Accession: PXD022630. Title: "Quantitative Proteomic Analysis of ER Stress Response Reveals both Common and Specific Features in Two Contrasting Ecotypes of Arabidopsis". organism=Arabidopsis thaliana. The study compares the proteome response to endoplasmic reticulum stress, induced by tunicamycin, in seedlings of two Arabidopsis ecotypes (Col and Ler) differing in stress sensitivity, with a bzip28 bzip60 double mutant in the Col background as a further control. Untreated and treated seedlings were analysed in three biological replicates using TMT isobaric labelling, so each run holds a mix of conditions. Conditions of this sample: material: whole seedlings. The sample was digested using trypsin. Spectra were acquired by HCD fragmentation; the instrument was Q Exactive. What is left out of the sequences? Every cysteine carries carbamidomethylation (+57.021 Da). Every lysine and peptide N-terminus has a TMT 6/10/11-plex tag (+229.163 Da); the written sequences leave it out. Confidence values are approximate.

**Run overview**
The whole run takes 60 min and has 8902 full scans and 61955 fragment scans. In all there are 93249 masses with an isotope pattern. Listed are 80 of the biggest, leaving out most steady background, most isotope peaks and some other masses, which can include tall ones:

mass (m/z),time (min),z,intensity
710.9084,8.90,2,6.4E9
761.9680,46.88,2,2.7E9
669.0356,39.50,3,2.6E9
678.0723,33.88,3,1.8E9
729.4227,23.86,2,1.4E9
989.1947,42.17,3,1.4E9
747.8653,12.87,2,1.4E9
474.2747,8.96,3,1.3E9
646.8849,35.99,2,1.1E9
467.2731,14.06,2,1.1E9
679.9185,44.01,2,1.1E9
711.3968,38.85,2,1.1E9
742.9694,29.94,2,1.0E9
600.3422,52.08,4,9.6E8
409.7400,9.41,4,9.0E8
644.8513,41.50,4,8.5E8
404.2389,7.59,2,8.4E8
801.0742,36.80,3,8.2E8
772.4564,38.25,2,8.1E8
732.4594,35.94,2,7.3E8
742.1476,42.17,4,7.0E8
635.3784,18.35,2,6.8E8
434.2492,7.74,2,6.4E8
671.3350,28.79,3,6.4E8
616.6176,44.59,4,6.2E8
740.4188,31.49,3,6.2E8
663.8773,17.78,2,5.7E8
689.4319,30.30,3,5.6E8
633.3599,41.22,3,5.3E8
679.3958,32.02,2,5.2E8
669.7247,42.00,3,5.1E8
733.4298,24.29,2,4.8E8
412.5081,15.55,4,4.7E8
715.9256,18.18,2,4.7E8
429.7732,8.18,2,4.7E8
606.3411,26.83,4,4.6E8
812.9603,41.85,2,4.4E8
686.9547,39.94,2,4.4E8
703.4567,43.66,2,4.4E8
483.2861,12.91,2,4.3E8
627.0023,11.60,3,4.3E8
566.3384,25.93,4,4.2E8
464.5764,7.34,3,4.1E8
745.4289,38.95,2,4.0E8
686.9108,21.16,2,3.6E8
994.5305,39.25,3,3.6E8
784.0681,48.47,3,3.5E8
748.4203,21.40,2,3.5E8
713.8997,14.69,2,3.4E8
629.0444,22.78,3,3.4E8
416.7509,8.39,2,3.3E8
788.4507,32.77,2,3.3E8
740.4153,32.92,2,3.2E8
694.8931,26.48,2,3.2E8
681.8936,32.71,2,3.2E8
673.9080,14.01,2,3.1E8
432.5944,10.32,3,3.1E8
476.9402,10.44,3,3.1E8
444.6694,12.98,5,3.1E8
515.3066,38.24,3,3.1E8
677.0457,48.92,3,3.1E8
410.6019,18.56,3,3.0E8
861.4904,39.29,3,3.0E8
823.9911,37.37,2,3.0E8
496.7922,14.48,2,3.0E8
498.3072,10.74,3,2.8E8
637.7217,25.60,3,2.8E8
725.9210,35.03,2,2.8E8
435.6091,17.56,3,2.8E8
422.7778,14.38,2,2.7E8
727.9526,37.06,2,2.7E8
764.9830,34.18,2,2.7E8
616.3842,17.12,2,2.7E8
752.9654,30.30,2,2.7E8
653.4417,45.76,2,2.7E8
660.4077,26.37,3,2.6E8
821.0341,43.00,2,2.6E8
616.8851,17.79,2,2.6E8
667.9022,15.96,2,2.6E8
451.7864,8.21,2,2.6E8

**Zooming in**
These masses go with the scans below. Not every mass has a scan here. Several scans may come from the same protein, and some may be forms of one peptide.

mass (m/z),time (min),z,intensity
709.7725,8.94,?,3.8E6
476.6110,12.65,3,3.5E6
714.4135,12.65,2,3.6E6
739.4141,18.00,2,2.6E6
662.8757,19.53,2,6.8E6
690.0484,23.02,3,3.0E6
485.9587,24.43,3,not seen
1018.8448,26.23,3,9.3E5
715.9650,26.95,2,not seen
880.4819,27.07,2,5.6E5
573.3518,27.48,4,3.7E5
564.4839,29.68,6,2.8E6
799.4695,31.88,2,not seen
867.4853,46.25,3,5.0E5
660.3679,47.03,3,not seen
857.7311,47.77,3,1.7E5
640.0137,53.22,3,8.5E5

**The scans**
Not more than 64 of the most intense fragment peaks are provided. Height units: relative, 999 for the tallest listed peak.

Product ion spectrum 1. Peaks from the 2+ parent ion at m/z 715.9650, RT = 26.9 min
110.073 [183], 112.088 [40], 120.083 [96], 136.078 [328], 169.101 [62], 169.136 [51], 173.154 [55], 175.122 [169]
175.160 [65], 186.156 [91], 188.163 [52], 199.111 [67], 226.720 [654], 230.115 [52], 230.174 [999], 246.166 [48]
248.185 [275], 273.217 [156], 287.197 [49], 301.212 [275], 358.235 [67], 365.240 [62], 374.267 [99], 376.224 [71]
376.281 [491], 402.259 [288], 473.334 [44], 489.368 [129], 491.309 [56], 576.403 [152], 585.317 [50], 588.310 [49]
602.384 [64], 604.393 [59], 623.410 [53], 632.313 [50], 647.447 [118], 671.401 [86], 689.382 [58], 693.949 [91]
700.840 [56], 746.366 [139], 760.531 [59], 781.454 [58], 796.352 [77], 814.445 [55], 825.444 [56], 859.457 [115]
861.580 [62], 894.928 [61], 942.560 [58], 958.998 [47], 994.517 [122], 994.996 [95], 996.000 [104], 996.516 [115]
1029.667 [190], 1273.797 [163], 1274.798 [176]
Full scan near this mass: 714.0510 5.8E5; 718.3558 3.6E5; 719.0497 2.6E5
Candidates, best first: {"ATPATLASLK": 0.99}
Protein: 1-aminocyclopropane-1-carboxylate oxidase homolog 4 (At1g03400, Q94A78)
Matched peaks:
110.073 [183] "?", 112.088 [40] "?", 120.083 [96] "?", 136.078 [328] "?", 169.101 [62] "?", 169.136 [51] "?", 173.154 [55] "?", 175.122 [169] "?"
175.160 [65] "?", 186.156 [91] "?", 188.163 [52] "?", 199.111 [67] "?", 226.720 [654] "?", 230.115 [52] "?", 230.174 [999] "tag ion", 246.166 [48] "?"
248.185 [275] "?", 273.217 [156] "a1", 287.197 [49] "?", 301.212 [275] "b1", 358.235 [67] "?", 365.240 [62] "?", 374.267 [99] "a2", 376.224 [71] "?"
376.281 [491] "y1", 402.259 [288] "b2", 473.334 [44] "?", 489.368 [129] "y2", 491.309 [56] "?", 576.403 [152] "y3", 585.317 [50] "?", 588.310 [49] "?"
602.384 [64] "?", 604.393 [59] "?", 623.410 [53] "?", 632.313 [50] "?", 647.447 [118] "y4", 671.401 [86] "b5", 689.382 [58] "?", 693.949 [91] "?"
700.840 [56] "?", 746.366 [139] "?", 760.531 [59] "y5", 781.454 [58] "?", 796.352 [77] "?", 814.445 [55] "?", 825.444 [56] "?", 859.457 [115] "?"
861.580 [62] "y6", 894.928 [61] "?", 942.560 [58] "b8", 958.998 [47] "?", 994.517 [122] "?", 994.996 [95] "?", 996.000 [104] "?", 996.516 [115] "?"
1029.667 [190] "y8", 1273.797 [163] "?", 1274.798 [176] "?"

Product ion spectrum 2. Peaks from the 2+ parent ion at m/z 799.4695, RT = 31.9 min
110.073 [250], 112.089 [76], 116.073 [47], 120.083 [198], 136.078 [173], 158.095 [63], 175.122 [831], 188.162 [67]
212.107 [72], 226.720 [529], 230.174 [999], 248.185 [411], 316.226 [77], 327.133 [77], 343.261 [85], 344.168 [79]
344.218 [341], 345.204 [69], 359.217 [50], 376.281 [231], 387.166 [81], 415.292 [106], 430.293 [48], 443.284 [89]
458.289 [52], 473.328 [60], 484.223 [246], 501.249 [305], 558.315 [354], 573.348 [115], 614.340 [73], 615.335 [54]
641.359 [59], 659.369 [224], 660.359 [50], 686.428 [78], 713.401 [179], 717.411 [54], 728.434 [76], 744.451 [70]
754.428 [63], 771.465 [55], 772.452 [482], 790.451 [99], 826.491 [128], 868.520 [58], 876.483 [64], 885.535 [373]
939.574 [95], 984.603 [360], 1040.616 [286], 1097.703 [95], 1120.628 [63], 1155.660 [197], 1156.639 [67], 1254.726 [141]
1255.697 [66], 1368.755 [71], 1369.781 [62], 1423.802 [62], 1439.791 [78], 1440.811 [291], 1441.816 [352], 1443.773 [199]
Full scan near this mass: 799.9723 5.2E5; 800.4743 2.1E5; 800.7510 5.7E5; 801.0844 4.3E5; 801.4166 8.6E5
Candidates, best first: {"NVDTLIVIPNDR": 0.99}
Protein: Cell division protein FtsZ homolog 1, chloroplastic (FTSZ1, Q42545)
Matched peaks:
110.073 [250] "?", 112.089 [76] "immonium R-NH3", 116.073 [47] "?", 120.083 [198] "?", 136.078 [173] "?", 158.095 [63] "y1-NH3", 175.122 [831] "y1", 188.162 [67] "?"
212.107 [72] "PN internal", 226.720 [529] "?", 230.174 [999] "tag ion", 248.185 [411] "?", 316.226 [77] "a1", 327.133 [77] "PND internal", 343.261 [85] "?", 344.168 [79] "?"
344.218 [341] "b1", 345.204 [69] "?", 359.217 [50] "?", 376.281 [231] "?", 387.166 [81] "y3-NH3", 415.292 [106] "a2", 430.293 [48] "?", 443.284 [89] "b2"
458.289 [52] "?", 473.328 [60] "?", 484.223 [246] "y4-NH3", 501.249 [305] "y4", 558.315 [354] "b3", 573.348 [115] "?", 614.340 [73] "y5", 615.335 [54] "y5 isotope"
641.359 [59] "b4-H2O", 659.369 [224] "b4", 660.359 [50] "?", 686.428 [78] "?", 713.401 [179] "y6", 717.411 [54] "?", 728.434 [76] "?", 744.451 [70] "a5"
754.428 [63] "b5-H2O", 771.465 [55] "?", 772.452 [482] "b5", 790.451 [99] "precursor-H2O^2", 826.491 [128] "y7", 868.520 [58] "b6-NH3", 876.483 [64] "?", 885.535 [373] "b6"
939.574 [95] "y8", 984.603 [360] "b7", 1040.616 [286] "y9", 1097.703 [95] "b8", 1120.628 [63] "?", 1155.660 [197] "y10", 1156.639 [67] "?", 1254.726 [141] "y11"
1255.697 [66] "?", 1368.755 [71] "?", 1369.781 [62] "?", 1423.802 [62] "b11", 1439.791 [78] "?", 1440.811 [291] "?", 1441.816 [352] "?", 1443.773 [199] "?"

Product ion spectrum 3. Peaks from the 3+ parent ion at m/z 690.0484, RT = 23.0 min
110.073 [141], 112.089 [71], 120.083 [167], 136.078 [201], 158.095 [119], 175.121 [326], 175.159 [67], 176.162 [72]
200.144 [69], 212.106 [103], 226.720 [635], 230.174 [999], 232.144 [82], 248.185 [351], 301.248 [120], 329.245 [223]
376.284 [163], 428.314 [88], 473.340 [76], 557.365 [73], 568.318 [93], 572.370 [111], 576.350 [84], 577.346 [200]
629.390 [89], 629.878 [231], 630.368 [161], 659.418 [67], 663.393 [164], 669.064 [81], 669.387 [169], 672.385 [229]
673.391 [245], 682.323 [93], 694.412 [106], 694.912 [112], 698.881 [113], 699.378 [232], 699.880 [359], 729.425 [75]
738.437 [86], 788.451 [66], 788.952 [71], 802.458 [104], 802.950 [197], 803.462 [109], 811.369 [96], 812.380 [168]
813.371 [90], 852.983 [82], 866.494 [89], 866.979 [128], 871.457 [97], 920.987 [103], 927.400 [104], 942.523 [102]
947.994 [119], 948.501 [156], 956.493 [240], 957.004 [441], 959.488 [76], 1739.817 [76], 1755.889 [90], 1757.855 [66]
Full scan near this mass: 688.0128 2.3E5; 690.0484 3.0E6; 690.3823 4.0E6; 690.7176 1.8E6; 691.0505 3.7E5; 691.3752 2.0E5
Candidates, best first: {"VVEDLKDESEQYR": 0.99}
Protein: hypothetical protein (AN1_LOCUS26742, A0A654GF01)
Matched peaks:
110.073 [141] "?", 112.089 [71] "immonium R-NH3", 120.083 [167] "?", 136.078 [201] "immonium Y", 158.095 [119] "y1-NH3", 175.121 [326] "y1", 175.159 [67] "?", 176.162 [72] "?"
200.144 [69] "?", 212.106 [103] "?", 226.720 [635] "?", 230.174 [999] "tag ion", 232.144 [82] "?", 248.185 [351] "?", 301.248 [120] "a1", 329.245 [223] "b1"
376.284 [163] "?", 428.314 [88] "b2", 473.340 [76] "?", 557.365 [73] "b3", 568.318 [93] "?", 572.370 [111] "?", 576.350 [84] "?", 577.346 [200] "?"
629.390 [89] "b7^2", 629.878 [231] "?", 630.368 [161] "?", 659.418 [67] "?", 663.393 [164] "?", 669.064 [81] "?", 669.387 [169] "?", 672.385 [229] "b4"
673.391 [245] "?", 682.323 [93] "y5", 694.412 [106] "?", 694.912 [112] "?", 698.881 [113] "y9^2", 699.378 [232] "?", 699.880 [359] "?", 729.425 [75] "?"
738.437 [86] "?", 788.451 [66] "?", 788.952 [71] "?", 802.458 [104] "?", 802.950 [197] "?", 803.462 [109] "?", 811.369 [96] "y6", 812.380 [168] "?"
813.371 [90] "?", 852.983 [82] "?", 866.494 [89] "?", 866.979 [128] "?", 871.457 [97] "?", 920.987 [103] "?", 927.400 [104] "?", 942.523 [102] "?"
947.994 [119] "?", 948.501 [156] "?", 956.493 [240] "?", 957.004 [441] "?", 959.488 [76] "?", 1739.817 [76] "?", 1755.889 [90] "?", 1757.855 [66] "?"

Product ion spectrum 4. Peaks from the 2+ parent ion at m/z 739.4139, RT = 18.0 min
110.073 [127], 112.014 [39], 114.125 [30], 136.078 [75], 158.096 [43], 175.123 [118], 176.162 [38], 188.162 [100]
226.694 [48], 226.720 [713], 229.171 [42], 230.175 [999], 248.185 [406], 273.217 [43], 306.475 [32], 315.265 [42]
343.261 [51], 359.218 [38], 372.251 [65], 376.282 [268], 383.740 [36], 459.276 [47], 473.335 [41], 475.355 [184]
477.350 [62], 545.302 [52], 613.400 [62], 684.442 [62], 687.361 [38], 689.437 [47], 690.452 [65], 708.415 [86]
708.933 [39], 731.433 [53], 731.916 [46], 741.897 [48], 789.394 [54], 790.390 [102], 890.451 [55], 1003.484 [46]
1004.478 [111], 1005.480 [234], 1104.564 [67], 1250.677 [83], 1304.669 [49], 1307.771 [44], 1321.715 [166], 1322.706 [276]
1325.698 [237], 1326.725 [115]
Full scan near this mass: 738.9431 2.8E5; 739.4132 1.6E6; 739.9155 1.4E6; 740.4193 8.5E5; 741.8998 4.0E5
Candidates, best first: unidentified

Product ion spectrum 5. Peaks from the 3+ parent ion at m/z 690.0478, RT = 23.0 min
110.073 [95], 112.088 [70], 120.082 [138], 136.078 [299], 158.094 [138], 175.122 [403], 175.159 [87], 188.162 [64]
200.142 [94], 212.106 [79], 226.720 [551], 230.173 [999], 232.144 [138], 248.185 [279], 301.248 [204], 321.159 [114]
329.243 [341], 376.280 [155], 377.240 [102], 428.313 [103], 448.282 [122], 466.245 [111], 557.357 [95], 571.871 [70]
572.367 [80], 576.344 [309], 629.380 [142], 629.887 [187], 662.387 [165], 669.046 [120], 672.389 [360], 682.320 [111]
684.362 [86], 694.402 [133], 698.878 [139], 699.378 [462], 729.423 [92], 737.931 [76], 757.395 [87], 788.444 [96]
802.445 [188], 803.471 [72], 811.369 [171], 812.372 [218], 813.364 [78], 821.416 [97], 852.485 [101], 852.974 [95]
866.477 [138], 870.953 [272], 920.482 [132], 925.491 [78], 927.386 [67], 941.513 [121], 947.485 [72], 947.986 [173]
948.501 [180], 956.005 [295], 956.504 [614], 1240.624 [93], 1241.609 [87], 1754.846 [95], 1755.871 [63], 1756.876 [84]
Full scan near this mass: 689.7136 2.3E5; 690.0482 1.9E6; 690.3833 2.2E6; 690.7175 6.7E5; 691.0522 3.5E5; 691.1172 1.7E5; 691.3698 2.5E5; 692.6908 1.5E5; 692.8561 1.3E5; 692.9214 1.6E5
The same precursor as scan 3 and at about the same time. The peaks in common include scan 3's b2, b3, b4, b7^2, y1, y5, y6 and y9^2.
Candidates, best first: {"VVEDLKDESEQYR": 0.99}
Protein: hypothetical protein (AN1_LOCUS26742, A0A654GF01)
Matched peaks:
110.073 [95] "?", 112.088 [70] "immonium R-NH3", 120.082 [138] "?", 136.078 [299] "immonium Y", 158.094 [138] "y1-NH3", 175.122 [403] "y1", 175.159 [87] "?", 188.162 [64] "?"
200.142 [94] "?", 212.106 [79] "?", 226.720 [551] "?", 230.173 [999] "tag ion", 232.144 [138] "?", 248.185 [279] "?", 301.248 [204] "a1", 321.159 [114] "y2-NH3"
329.243 [341] "b1", 376.280 [155] "?", 377.240 [102] "?", 428.313 [103] "b2", 448.282 [122] "?", 466.245 [111] "y3", 557.357 [95] "b3", 571.871 [70] "b6^2"
572.367 [80] "b6^2 isotope", 576.344 [309] "?", 629.380 [142] "b7^2", 629.887 [187] "b7^2 isotope", 662.387 [165] "?", 669.046 [120] "?", 672.389 [360] "b4", 682.320 [111] "y5"
684.362 [86] "precursor-NH3^3", 694.402 [133] "?", 698.878 [139] "y9^2", 699.378 [462] "?", 729.423 [92] "?", 737.931 [76] "?", 757.395 [87] "?", 788.444 [96] "?"
802.445 [188] "?", 803.471 [72] "?", 811.369 [171] "y6", 812.372 [218] "?", 813.364 [78] "?", 821.416 [97] "?", 852.485 [101] "?", 852.974 [95] "?"
866.477 [138] "?", 870.953 [272] "?", 920.482 [132] "?", 925.491 [78] "?", 927.386 [67] "?", 941.513 [121] "?", 947.485 [72] "?", 947.986 [173] "?"
948.501 [180] "?", 956.005 [295] "?", 956.504 [614] "?", 1240.624 [93] "?", 1241.609 [87] "?", 1754.846 [95] "?", 1755.871 [63] "?", 1756.876 [84] "?"

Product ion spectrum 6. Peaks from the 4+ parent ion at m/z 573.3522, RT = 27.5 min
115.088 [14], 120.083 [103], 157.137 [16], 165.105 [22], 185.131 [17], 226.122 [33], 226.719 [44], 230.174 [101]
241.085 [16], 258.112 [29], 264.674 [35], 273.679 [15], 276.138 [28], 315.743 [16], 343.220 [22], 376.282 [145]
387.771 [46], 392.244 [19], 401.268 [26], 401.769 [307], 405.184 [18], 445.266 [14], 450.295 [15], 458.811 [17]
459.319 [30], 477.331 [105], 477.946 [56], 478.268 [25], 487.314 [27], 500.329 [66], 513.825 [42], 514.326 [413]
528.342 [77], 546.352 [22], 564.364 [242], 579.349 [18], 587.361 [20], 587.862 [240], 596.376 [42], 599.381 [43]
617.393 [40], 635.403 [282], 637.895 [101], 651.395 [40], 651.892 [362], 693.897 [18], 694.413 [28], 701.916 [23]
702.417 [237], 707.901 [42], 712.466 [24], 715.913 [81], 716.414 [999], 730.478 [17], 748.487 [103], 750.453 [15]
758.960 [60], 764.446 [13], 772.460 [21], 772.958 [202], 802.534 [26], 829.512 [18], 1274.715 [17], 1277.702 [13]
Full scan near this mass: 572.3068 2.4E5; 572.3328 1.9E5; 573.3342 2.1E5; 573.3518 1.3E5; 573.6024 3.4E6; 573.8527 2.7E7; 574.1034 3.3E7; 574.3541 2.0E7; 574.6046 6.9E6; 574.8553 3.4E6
Candidates, best first: {"RVDFRLEELETLIAK": 0.70, "AHGPIPETGSVVIARVTK": 0.05}
More than one peptide fits the precursor and some of the fragments.
Protein: Uncharacterized protein At2g09910 (Q9SK25), if the peptide is right
Matched peaks (first sequence):
115.088 [14] "?", 120.083 [103] "immonium F", 157.137 [16] "?", 165.105 [22] "?", 185.131 [17] "?", 226.122 [33] "?", 226.719 [44] "?", 230.174 [101] "tag ion"
241.085 [16] "?", 258.112 [29] "?", 264.674 [35] "?", 273.679 [15] "?", 276.138 [28] "?", 315.743 [16] "?", 343.220 [22] "?", 376.282 [145] "y1"
387.771 [46] "y5^2", 392.244 [19] "?", 401.268 [26] "?", 401.769 [307] "?", 405.184 [18] "?", 445.266 [14] "?", 450.295 [15] "?", 458.811 [17] "?"
459.319 [30] "?", 477.331 [105] "?", 477.946 [56] "?", 478.268 [25] "?", 487.314 [27] "?", 500.329 [66] "y7-NH3^2", 513.825 [42] "?", 514.326 [413] "?"
528.342 [77] "?", 546.352 [22] "?", 564.364 [242] "y8-H2O^2", 579.349 [18] "?", 587.361 [20] "?", 587.862 [240] "?", 596.376 [42] "?", 599.381 [43] "?"
617.393 [40] "?", 635.403 [282] "?", 637.895 [101] "y9^2", 651.395 [40] "?", 651.892 [362] "?", 693.897 [18] "?", 694.413 [28] "b9^2", 701.916 [23] "?"
702.417 [237] "?", 707.901 [42] "?", 712.466 [24] "?", 715.913 [81] "?", 716.414 [999] "?", 730.478 [17] "?", 748.487 [103] "?", 750.453 [15] "?"
758.960 [60] "?", 764.446 [13] "?", 772.460 [21] "y11^2", 772.958 [202] "?", 802.534 [26] "?", 829.512 [18] "?", 1274.715 [17] "b8", 1277.702 [13] "?"

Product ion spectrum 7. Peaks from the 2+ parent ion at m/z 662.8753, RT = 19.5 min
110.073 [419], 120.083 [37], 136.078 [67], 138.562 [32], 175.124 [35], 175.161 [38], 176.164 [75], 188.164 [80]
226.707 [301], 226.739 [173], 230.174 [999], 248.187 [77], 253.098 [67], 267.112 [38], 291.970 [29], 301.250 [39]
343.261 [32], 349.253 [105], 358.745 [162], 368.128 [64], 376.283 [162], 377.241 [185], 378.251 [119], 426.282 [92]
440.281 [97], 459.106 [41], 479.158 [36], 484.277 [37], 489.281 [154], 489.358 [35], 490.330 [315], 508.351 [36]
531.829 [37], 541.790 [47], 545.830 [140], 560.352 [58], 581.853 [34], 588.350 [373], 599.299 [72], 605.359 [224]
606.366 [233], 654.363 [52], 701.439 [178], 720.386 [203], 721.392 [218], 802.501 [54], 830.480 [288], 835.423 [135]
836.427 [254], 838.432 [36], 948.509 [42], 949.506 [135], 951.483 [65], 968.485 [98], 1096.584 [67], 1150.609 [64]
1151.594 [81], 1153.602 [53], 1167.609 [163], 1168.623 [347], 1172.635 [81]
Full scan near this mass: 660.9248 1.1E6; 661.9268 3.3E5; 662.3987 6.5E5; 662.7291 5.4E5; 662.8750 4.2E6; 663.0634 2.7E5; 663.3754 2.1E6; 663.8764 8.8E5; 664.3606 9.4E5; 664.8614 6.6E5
Candidates, best first: {"FLDDDNK": 0.50, "FIDDDNK": 0.50}
These differ only by I and L, which have the same mass.
Protein: Rho GDP-dissociation inhibitor 1 (GDI1, Q9SFC6)
Matched peaks (first sequence):
110.073 [419] "?", 120.083 [37] "immonium F", 136.078 [67] "?", 138.562 [32] "?", 175.124 [35] "?", 175.161 [38] "?", 176.164 [75] "?", 188.164 [80] "?"
226.707 [301] "?", 226.739 [173] "?", 230.174 [999] "tag ion", 248.187 [77] "?", 253.098 [67] "?", 267.112 [38] "?", 291.970 [29] "?", 301.250 [39] "?"
343.261 [32] "?", 349.253 [105] "a1", 358.745 [162] "?", 368.128 [64] "?", 376.283 [162] "y1", 377.241 [185] "b1", 378.251 [119] "?", 426.282 [92] "?"
440.281 [97] "?", 459.106 [41] "?", 479.158 [36] "?", 484.277 [37] "?", 489.281 [154] "?", 489.358 [35] "?", 490.330 [315] "b2", 508.351 [36] "?"
531.829 [37] "?", 541.790 [47] "?", 545.830 [140] "?", 560.352 [58] "?", 581.853 [34] "?", 588.350 [373] "?", 599.299 [72] "?", 605.359 [224] "b3"
606.366 [233] "?", 654.363 [52] "precursor-NH3^2", 701.439 [178] "?", 720.386 [203] "b4", 721.392 [218] "?", 802.501 [54] "?", 830.480 [288] "?", 835.423 [135] "b5"
836.427 [254] "?", 838.432 [36] "?", 948.509 [42] "y6", 949.506 [135] "?", 951.483 [65] "?", 968.485 [98] "?", 1096.584 [67] "?", 1150.609 [64] "?"
1151.594 [81] "?", 1153.602 [53] "?", 1167.609 [163] "?", 1168.623 [347] "?", 1172.635 [81] "?"

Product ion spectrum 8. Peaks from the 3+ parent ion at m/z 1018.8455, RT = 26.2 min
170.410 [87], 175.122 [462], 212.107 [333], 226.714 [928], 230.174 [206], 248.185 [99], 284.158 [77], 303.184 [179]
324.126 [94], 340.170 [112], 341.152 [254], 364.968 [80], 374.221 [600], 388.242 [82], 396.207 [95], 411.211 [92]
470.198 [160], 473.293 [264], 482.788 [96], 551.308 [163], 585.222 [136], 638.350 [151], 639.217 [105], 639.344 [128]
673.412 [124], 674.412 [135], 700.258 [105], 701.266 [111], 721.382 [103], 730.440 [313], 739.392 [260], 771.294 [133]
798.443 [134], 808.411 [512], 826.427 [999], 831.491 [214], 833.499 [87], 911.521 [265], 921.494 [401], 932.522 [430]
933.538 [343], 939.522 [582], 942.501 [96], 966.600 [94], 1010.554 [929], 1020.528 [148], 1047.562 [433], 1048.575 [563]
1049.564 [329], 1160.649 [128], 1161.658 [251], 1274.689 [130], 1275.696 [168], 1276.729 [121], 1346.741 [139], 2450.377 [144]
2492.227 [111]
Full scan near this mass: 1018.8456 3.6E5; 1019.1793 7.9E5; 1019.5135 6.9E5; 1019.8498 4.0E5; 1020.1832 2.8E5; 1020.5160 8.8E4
Candidates, best first: {"ASYSTSIAPNEEDDANLDTTGSLVAQR": 0.99}
Protein: hypothetical protein (AN1_LOCUS26742, A0A654GF01)
Matched peaks:
170.410 [87] "?", 175.122 [462] "y1", 212.107 [333] "PN internal", 226.714 [928] "?", 230.174 [206] "tag ion", 248.185 [99] "?", 284.158 [77] "?", 303.184 [179] "y2"
324.126 [94] "?", 340.170 [112] "?", 341.152 [254] "PNE internal", 364.968 [80] "?", 374.221 [600] "y3", 388.242 [82] "b2", 396.207 [95] "?", 411.211 [92] "?"
470.198 [160] "PNEE internal", 473.293 [264] "y4", 482.788 [96] "?", 551.308 [163] "b3", 585.222 [136] "PNEED internal", 638.350 [151] "b4", 639.217 [105] "?", 639.344 [128] "b4 isotope"
673.412 [124] "y6", 674.412 [135] "?", 700.258 [105] "PNEEDD internal", 701.266 [111] "?", 721.382 [103] "b5-H2O", 730.440 [313] "y7", 739.392 [260] "b5", 771.294 [133] "?"
798.443 [134] "a6", 808.411 [512] "b6-H2O", 826.427 [999] "b6", 831.491 [214] "y8", 833.499 [87] "?", 911.521 [265] "a7", 921.494 [401] "b7-H2O", 932.522 [430] "y9"
933.538 [343] "y9 isotope", 939.522 [582] "b7", 942.501 [96] "?", 966.600 [94] "?", 1010.554 [929] "b8", 1020.528 [148] "?", 1047.562 [433] "y10", 1048.575 [563] "y10 isotope"
1049.564 [329] "y10 2nd isotope", 1160.649 [128] "y11", 1161.658 [251] "?", 1274.689 [130] "y12", 1275.696 [168] "y12 isotope", 1276.729 [121] "?", 1346.741 [139] "?", 2450.377 [144] "?"
2492.227 [111] "?"

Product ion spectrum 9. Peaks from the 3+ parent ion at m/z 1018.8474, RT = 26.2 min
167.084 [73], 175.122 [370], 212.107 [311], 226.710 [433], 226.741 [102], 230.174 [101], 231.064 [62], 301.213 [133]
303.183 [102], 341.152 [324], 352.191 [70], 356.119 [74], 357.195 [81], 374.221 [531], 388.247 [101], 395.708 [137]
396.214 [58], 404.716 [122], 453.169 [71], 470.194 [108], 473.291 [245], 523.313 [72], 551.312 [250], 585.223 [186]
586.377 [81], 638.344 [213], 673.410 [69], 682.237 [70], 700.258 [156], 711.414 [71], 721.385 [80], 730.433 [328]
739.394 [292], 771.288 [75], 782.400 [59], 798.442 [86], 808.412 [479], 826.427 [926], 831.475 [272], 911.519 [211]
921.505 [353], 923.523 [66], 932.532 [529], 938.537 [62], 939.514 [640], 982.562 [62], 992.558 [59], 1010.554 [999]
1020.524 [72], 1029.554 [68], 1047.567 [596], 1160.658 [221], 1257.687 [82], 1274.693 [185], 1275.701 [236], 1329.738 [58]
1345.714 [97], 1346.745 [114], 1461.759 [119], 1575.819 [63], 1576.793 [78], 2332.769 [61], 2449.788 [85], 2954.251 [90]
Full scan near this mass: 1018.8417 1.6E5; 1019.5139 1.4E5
Same precursor as scan 8 and at about the same time. Recurring here: that scan's y3, y4, y6, y7, y8, y9, y10 and y12.
Candidates, best first: {"ASYSTSIAPNEEDDANLDTTGSLVAQR": 0.99}
Protein: hypothetical protein (AN1_LOCUS26742, A0A654GF01)
Matched peaks:
167.084 [73] "?", 175.122 [370] "y1", 212.107 [311] "PN internal", 226.710 [433] "?", 226.741 [102] "?", 230.174 [101] "tag ion", 231.064 [62] "DD internal", 301.213 [133] "b1"
303.183 [102] "y2", 341.152 [324] "PNE internal", 352.191 [70] "?", 356.119 [74] "?", 357.195 [81] "y3-NH3", 374.221 [531] "y3", 388.247 [101] "b2", 395.708 [137] "?"
396.214 [58] "?", 404.716 [122] "?", 453.169 [71] "?", 470.194 [108] "PNEE internal", 473.291 [245] "y4", 523.313 [72] "a3", 551.312 [250] "b3", 585.223 [186] "PNEED internal"
586.377 [81] "y5", 638.344 [213] "b4", 673.410 [69] "y6", 682.237 [70] "?", 700.258 [156] "PNEEDD internal", 711.414 [71] "?", 721.385 [80] "b5-H2O", 730.433 [328] "y7"
739.394 [292] "b5", 771.288 [75] "?", 782.400 [59] "?", 798.442 [86] "a6", 808.412 [479] "b6-H2O", 826.427 [926] "b6", 831.475 [272] "y8", 911.519 [211] "a7"
921.505 [353] "b7-H2O", 923.523 [66] "?", 932.532 [529] "y9", 938.537 [62] "?", 939.514 [640] "b7", 982.562 [62] "a8", 992.558 [59] "?", 1010.554 [999] "b8"
1020.524 [72] "?", 1029.554 [68] "y10-H2O", 1047.567 [596] "y10", 1160.658 [221] "?", 1257.687 [82] "?", 1274.693 [185] "y12", 1275.701 [236] "y12 isotope", 1329.738 [58] "?"
1345.714 [97] "?", 1346.745 [114] "?", 1461.759 [119] "?", 1575.819 [63] "?", 1576.793 [78] "?", 2332.769 [61] "?", 2449.788 [85] "?", 2954.251 [90] "?"

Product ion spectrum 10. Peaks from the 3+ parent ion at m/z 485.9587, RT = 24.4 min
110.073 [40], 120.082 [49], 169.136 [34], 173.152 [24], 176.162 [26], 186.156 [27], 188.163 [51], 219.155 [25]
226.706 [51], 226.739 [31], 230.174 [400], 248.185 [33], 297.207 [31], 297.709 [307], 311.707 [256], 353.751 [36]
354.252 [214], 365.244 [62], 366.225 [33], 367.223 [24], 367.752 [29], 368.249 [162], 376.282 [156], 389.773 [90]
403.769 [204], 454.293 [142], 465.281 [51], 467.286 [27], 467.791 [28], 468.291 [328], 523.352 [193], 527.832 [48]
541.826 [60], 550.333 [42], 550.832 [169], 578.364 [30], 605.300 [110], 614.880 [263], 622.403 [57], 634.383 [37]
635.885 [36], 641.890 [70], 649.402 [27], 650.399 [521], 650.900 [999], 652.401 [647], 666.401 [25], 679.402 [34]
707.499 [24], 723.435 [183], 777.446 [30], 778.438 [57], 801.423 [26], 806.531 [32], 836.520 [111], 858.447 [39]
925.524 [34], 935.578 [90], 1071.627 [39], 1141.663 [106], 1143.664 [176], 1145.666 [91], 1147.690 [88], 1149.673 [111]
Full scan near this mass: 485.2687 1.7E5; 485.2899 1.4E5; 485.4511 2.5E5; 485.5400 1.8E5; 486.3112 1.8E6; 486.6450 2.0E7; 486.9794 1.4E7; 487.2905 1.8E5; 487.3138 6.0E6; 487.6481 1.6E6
Candidates, best first: {"HRVLANCK": 0.85}
Protein: Gibberellin 2-beta-dioxygenase 1 (GA2OX1, Q8LEA2)
Matched peaks:
110.073 [40] "immonium H", 120.082 [49] "?", 169.136 [34] "?", 173.152 [24] "?", 176.162 [26] "?", 186.156 [27] "?", 188.163 [51] "?", 219.155 [25] "?"
226.706 [51] "?", 226.739 [31] "?", 230.174 [400] "tag ion", 248.185 [33] "?", 297.207 [31] "?", 297.709 [307] "?", 311.707 [256] "b3^2", 353.751 [36] "?"
354.252 [214] "?", 365.244 [62] "?", 366.225 [33] "?", 367.223 [24] "?", 367.752 [29] "?", 368.249 [162] "b4^2", 376.282 [156] "y1", 389.773 [90] "?"
403.769 [204] "b5^2", 454.293 [142] "?", 465.281 [51] "?", 467.286 [27] "y6^2", 467.791 [28] "y6^2 isotope", 468.291 [328] "?", 523.352 [193] "?", 527.832 [48] "?"
541.826 [60] "?", 550.333 [42] "?", 550.832 [169] "?", 578.364 [30] "?", 605.300 [110] "?", 614.880 [263] "?", 622.403 [57] "b3", 634.383 [37] "?"
635.885 [36] "?", 641.890 [70] "?", 649.402 [27] "?", 650.399 [521] "?", 650.900 [999] "?", 652.401 [647] "?", 666.401 [25] "?", 679.402 [34] "?"
707.499 [24] "?", 723.435 [183] "?", 777.446 [30] "?", 778.438 [57] "?", 801.423 [26] "?", 806.531 [32] "b5", 836.520 [111] "?", 858.447 [39] "?"
925.524 [34] "?", 935.578 [90] "?", 1071.627 [39] "?", 1141.663 [106] "?", 1143.664 [176] "?", 1145.666 [91] "?", 1147.690 [88] "?", 1149.673 [111] "?"

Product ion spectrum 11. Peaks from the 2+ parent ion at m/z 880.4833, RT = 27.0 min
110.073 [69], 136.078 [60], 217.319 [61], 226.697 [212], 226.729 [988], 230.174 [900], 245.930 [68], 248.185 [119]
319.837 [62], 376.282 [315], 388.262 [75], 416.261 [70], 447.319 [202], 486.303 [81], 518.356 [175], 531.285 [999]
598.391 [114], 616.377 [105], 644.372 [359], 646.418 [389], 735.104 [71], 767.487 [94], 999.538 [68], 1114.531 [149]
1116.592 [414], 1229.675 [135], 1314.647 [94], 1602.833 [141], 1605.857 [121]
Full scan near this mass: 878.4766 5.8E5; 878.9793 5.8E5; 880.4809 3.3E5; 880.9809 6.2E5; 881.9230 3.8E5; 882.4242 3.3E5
Candidates, best first: {"WDLPEEDGAAAK": 0.99}
Protein: hypothetical protein (AN1_LOCUS26742, A0A654GF01)
Matched peaks:
110.073 [69] "?", 136.078 [60] "?", 217.319 [61] "?", 226.697 [212] "?", 226.729 [988] "?", 230.174 [900] "tag ion", 245.930 [68] "?", 248.185 [119] "?"
319.837 [62] "?", 376.282 [315] "y1", 388.262 [75] "a1", 416.261 [70] "b1", 447.319 [202] "y2", 486.303 [81] "?", 518.356 [175] "y3", 531.285 [999] "b2"
598.391 [114] "?", 616.377 [105] "a3", 644.372 [359] "b3", 646.418 [389] "y5", 735.104 [71] "?", 767.487 [94] "?", 999.538 [68] "?", 1114.531 [149] "b7"
1116.592 [414] "y9", 1229.675 [135] "y10", 1314.647 [94] "?", 1602.833 [141] "?", 1605.857 [121] "?"

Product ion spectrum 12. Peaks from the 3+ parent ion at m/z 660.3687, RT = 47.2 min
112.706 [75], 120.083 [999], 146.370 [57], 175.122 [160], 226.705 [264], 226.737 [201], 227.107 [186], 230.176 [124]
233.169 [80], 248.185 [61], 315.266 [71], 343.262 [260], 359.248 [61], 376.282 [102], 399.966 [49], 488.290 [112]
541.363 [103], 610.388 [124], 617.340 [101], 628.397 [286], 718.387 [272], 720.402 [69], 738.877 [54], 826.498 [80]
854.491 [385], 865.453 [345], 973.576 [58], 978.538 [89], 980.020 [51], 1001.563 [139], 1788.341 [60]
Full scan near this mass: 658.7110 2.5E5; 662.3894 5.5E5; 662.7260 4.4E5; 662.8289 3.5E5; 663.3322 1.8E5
Candidates, best first: {"LPTSPEFLFTEEALR": 0.99}
Protein: Mitochondrial import inner membrane translocase subunit TIM23-2 (TIM23-2, Q38820)
Matched peaks:
112.706 [75] "?", 120.083 [999] "immonium F", 146.370 [57] "?", 175.122 [160] "y1", 226.705 [264] "?", 226.737 [201] "?", 227.107 [186] "PE internal", 230.176 [124] "tag ion"
233.169 [80] "?", 248.185 [61] "?", 315.266 [71] "a1", 343.262 [260] "b1", 359.248 [61] "y3", 376.282 [102] "?", 399.966 [49] "?", 488.290 [112] "y4"
541.363 [103] "b3", 610.388 [124] "b4-H2O", 617.340 [101] "y5", 628.397 [286] "b4", 718.387 [272] "y6", 720.402 [69] "?", 738.877 [54] "?", 826.498 [80] "a6"
854.491 [385] "b6", 865.453 [345] "y7", 973.576 [58] "a7", 978.538 [89] "y8", 980.020 [51] "?", 1001.563 [139] "b7", 1788.341 [60] "?"

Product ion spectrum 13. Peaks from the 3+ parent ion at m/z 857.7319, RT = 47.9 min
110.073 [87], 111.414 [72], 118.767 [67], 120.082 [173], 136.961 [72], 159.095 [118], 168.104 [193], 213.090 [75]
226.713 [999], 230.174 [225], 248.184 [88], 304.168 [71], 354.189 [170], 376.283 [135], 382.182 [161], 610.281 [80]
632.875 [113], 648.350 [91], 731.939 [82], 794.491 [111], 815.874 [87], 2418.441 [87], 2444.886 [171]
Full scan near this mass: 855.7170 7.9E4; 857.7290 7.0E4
Candidates, best first: unassigned

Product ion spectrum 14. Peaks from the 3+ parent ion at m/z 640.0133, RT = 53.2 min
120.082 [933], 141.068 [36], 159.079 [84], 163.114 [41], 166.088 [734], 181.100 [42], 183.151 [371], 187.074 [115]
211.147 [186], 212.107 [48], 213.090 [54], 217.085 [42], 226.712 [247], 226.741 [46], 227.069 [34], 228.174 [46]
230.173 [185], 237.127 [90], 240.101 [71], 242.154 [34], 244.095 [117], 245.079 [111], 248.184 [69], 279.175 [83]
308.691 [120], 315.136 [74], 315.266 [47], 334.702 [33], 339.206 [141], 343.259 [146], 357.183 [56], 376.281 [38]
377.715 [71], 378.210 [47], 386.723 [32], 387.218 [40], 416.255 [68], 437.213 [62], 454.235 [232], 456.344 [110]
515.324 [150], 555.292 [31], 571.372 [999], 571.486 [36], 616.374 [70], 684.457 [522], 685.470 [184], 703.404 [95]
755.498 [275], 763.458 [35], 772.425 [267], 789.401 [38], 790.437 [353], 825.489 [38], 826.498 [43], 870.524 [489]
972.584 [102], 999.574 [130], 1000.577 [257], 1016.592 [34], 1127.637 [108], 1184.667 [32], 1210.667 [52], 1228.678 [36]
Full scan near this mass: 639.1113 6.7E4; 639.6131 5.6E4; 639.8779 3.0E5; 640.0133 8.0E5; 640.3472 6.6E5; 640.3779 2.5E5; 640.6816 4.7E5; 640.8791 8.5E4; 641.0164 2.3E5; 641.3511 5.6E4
Candidates, best first: {"LLDIADEQTPLQDAF": 0.99}
Protein: Cell division protein FtsZ homolog 1, chloroplastic (FTSZ1, Q42545)
Matched peaks:
120.082 [933] "immonium F", 141.068 [36] "?", 159.079 [84] "AD-CO internal", 163.114 [41] "?", 166.088 [734] "y1", 181.100 [42] "?", 183.151 [371] "PL-CO internal", 187.074 [115] "AD internal"
211.147 [186] "PL internal", 212.107 [48] "?", 213.090 [54] "?", 217.085 [42] "DE-CO internal", 226.712 [247] "?", 226.741 [46] "?", 227.069 [34] "DE-H2O internal", 228.174 [46] "?"
230.173 [185] "tag ion", 237.127 [90] "y2", 240.101 [71] "?", 242.154 [34] "LQ internal", 244.095 [117] "QD internal", 245.079 [111] "DE internal", 248.184 [69] "?", 279.175 [83] "?"
308.691 [120] "?", 315.136 [74] "QDA internal", 315.266 [47] "a1", 334.702 [33] "?", 339.206 [141] "PLQ internal", 343.259 [146] "b1", 357.183 [56] "LQD internal", 376.281 [38] "?"
377.715 [71] "?", 378.210 [47] "?", 386.723 [32] "?", 387.218 [40] "?", 416.255 [68] "?", 437.213 [62] "?", 454.235 [232] "PLQD internal", 456.344 [110] "b2"
515.324 [150] "?", 555.292 [31] "?", 571.372 [999] "b3", 571.486 [36] "?", 616.374 [70] "?", 684.457 [522] "b4", 685.470 [184] "b4 isotope", 703.404 [95] "?"
755.498 [275] "b5", 763.458 [35] "?", 772.425 [267] "?", 789.401 [38] "?", 790.437 [353] "?", 825.489 [38] "?", 826.498 [43] "?", 870.524 [489] "b6"
972.584 [102] "?", 999.574 [130] "b7", 1000.577 [257] "?", 1016.592 [34] "?", 1127.637 [108] "b8", 1184.667 [32] "?", 1210.667 [52] "b9-H2O", 1228.678 [36] "b9"

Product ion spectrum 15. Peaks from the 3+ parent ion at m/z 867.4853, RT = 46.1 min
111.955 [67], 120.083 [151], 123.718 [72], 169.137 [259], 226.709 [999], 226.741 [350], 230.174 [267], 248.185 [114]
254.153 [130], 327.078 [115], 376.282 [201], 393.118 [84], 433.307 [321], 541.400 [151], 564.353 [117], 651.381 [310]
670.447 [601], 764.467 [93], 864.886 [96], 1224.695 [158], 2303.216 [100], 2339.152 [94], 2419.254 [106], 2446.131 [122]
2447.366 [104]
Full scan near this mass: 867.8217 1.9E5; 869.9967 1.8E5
Candidates, best first: {"VVIEPPSGSEPVGLDMISMGK": 0.90}
Protein: Beta-galactosidase 10 (BGAL10, Q9FN08)
Matched peaks:
111.955 [67] "?", 120.083 [151] "?", 123.718 [72] "?", 169.137 [259] "?", 226.709 [999] "?", 226.741 [350] "?", 230.174 [267] "tag ion", 248.185 [114] "?"
254.153 [130] "PVG internal", 327.078 [115] "?", 376.282 [201] "y1", 393.118 [84] "?", 433.307 [321] "y2", 541.400 [151] "b3", 564.353 [117] "y3", 651.381 [310] "y4"
670.447 [601] "b4", 764.467 [93] "y5", 864.886 [96] "?", 1224.695 [158] "b10", 2303.216 [100] "?", 2339.152 [94] "?", 2419.254 [106] "?", 2446.131 [122] "?"
2447.366 [104] "?"

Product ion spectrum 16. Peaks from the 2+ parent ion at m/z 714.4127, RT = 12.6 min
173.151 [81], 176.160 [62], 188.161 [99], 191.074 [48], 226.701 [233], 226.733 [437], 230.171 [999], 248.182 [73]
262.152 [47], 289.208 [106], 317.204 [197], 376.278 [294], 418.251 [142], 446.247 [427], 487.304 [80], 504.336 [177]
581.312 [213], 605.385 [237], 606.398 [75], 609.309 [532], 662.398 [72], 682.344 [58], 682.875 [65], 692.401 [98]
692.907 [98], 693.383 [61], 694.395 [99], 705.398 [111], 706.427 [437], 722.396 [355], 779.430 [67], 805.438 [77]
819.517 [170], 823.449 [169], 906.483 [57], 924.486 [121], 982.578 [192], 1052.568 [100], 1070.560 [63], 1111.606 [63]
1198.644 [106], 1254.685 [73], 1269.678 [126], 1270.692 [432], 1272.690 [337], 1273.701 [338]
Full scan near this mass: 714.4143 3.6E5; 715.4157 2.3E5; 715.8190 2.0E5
Candidates, best first: {"SEYITTQK": 0.90}
Protein: Serrate RNA effector molecule (SE, Q9ZVD0)
Matched peaks:
173.151 [81] "?", 176.160 [62] "?", 188.161 [99] "?", 191.074 [48] "?", 226.701 [233] "?", 226.733 [437] "?", 230.171 [999] "tag ion", 248.182 [73] "?"
262.152 [47] "?", 289.208 [106] "a1", 317.204 [197] "b1", 376.278 [294] "y1", 418.251 [142] "a2", 446.247 [427] "b2", 487.304 [80] "y2-NH3", 504.336 [177] "y2"
581.312 [213] "a3", 605.385 [237] "y3", 606.398 [75] "y3 isotope", 609.309 [532] "b3", 662.398 [72] "?", 682.344 [58] "?", 682.875 [65] "?", 692.401 [98] "?"
692.907 [98] "?", 693.383 [61] "?", 694.395 [99] "a4", 705.398 [111] "precursor-H2O^2", 706.427 [437] "y4", 722.396 [355] "b4", 779.430 [67] "?", 805.438 [77] "b5-H2O"
819.517 [170] "y5", 823.449 [169] "b5", 906.483 [57] "b6-H2O", 924.486 [121] "b6", 982.578 [192] "y6", 1052.568 [100] "b7", 1070.560 [63] "?", 1111.606 [63] "y7"
1198.644 [106] "?", 1254.685 [73] "?", 1269.678 [126] "?", 1270.692 [432] "?", 1272.690 [337] "?", 1273.701 [338] "?"

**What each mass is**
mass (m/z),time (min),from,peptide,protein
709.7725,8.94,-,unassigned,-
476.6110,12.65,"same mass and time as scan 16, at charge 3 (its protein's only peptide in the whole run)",SEYITTQK,SE (rests on one peptide)
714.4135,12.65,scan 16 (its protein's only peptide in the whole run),SEYITTQK,SE (rests on one peptide)
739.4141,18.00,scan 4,unassigned,-
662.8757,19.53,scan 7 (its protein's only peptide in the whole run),FLDDDNK (I or L uncertain),GDI1 (rests on one peptide)
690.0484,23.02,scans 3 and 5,VVEDLKDESEQYR,hypothetical protein (A0A654GF01)
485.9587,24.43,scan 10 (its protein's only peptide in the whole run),HRVLANCK,GA2OX1 (rests on one peptide)
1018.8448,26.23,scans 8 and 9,ASYSTSIAPNEEDDANLDTTGSLVAQR,hypothetical protein (A0A654GF01)
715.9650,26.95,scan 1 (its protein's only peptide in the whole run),ATPATLASLK,At1g03400 (rests on one peptide)
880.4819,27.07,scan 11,WDLPEEDGAAAK,hypothetical protein (A0A654GF01)
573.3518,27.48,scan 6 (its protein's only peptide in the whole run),RVDFRLEELETLIAK (uncertain),"Uncharacterized protein At2g09910 (Q9SK25), if the peptide is right (rests on one peptide)"
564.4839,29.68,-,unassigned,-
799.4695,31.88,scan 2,NVDTLIVIPNDR,FTSZ1
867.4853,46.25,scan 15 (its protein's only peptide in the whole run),VVIEPPSGSEPVGLDMISMGK,BGAL10 (rests on one peptide)
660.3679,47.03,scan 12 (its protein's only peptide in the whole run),LPTSPEFLFTEEALR,TIM23-2 (rests on one peptide)
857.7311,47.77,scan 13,unassigned,-
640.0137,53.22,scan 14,LLDIADEQTPLQDAF,FTSZ1

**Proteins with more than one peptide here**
- Scans 2 and 14: 2 peptides of Cell division protein FtsZ homolog 1, chloroplastic (FTSZ1, Q42545). These scans cover residues 219-245 of its 433 residues.
- Scans 3, 5, 8, 9 and 11: 3 peptides of hypothetical protein (AN1_LOCUS26742, A0A654GF01). These scans cover residues 41-67, 195-206 and 818-830 of its 1270 residues.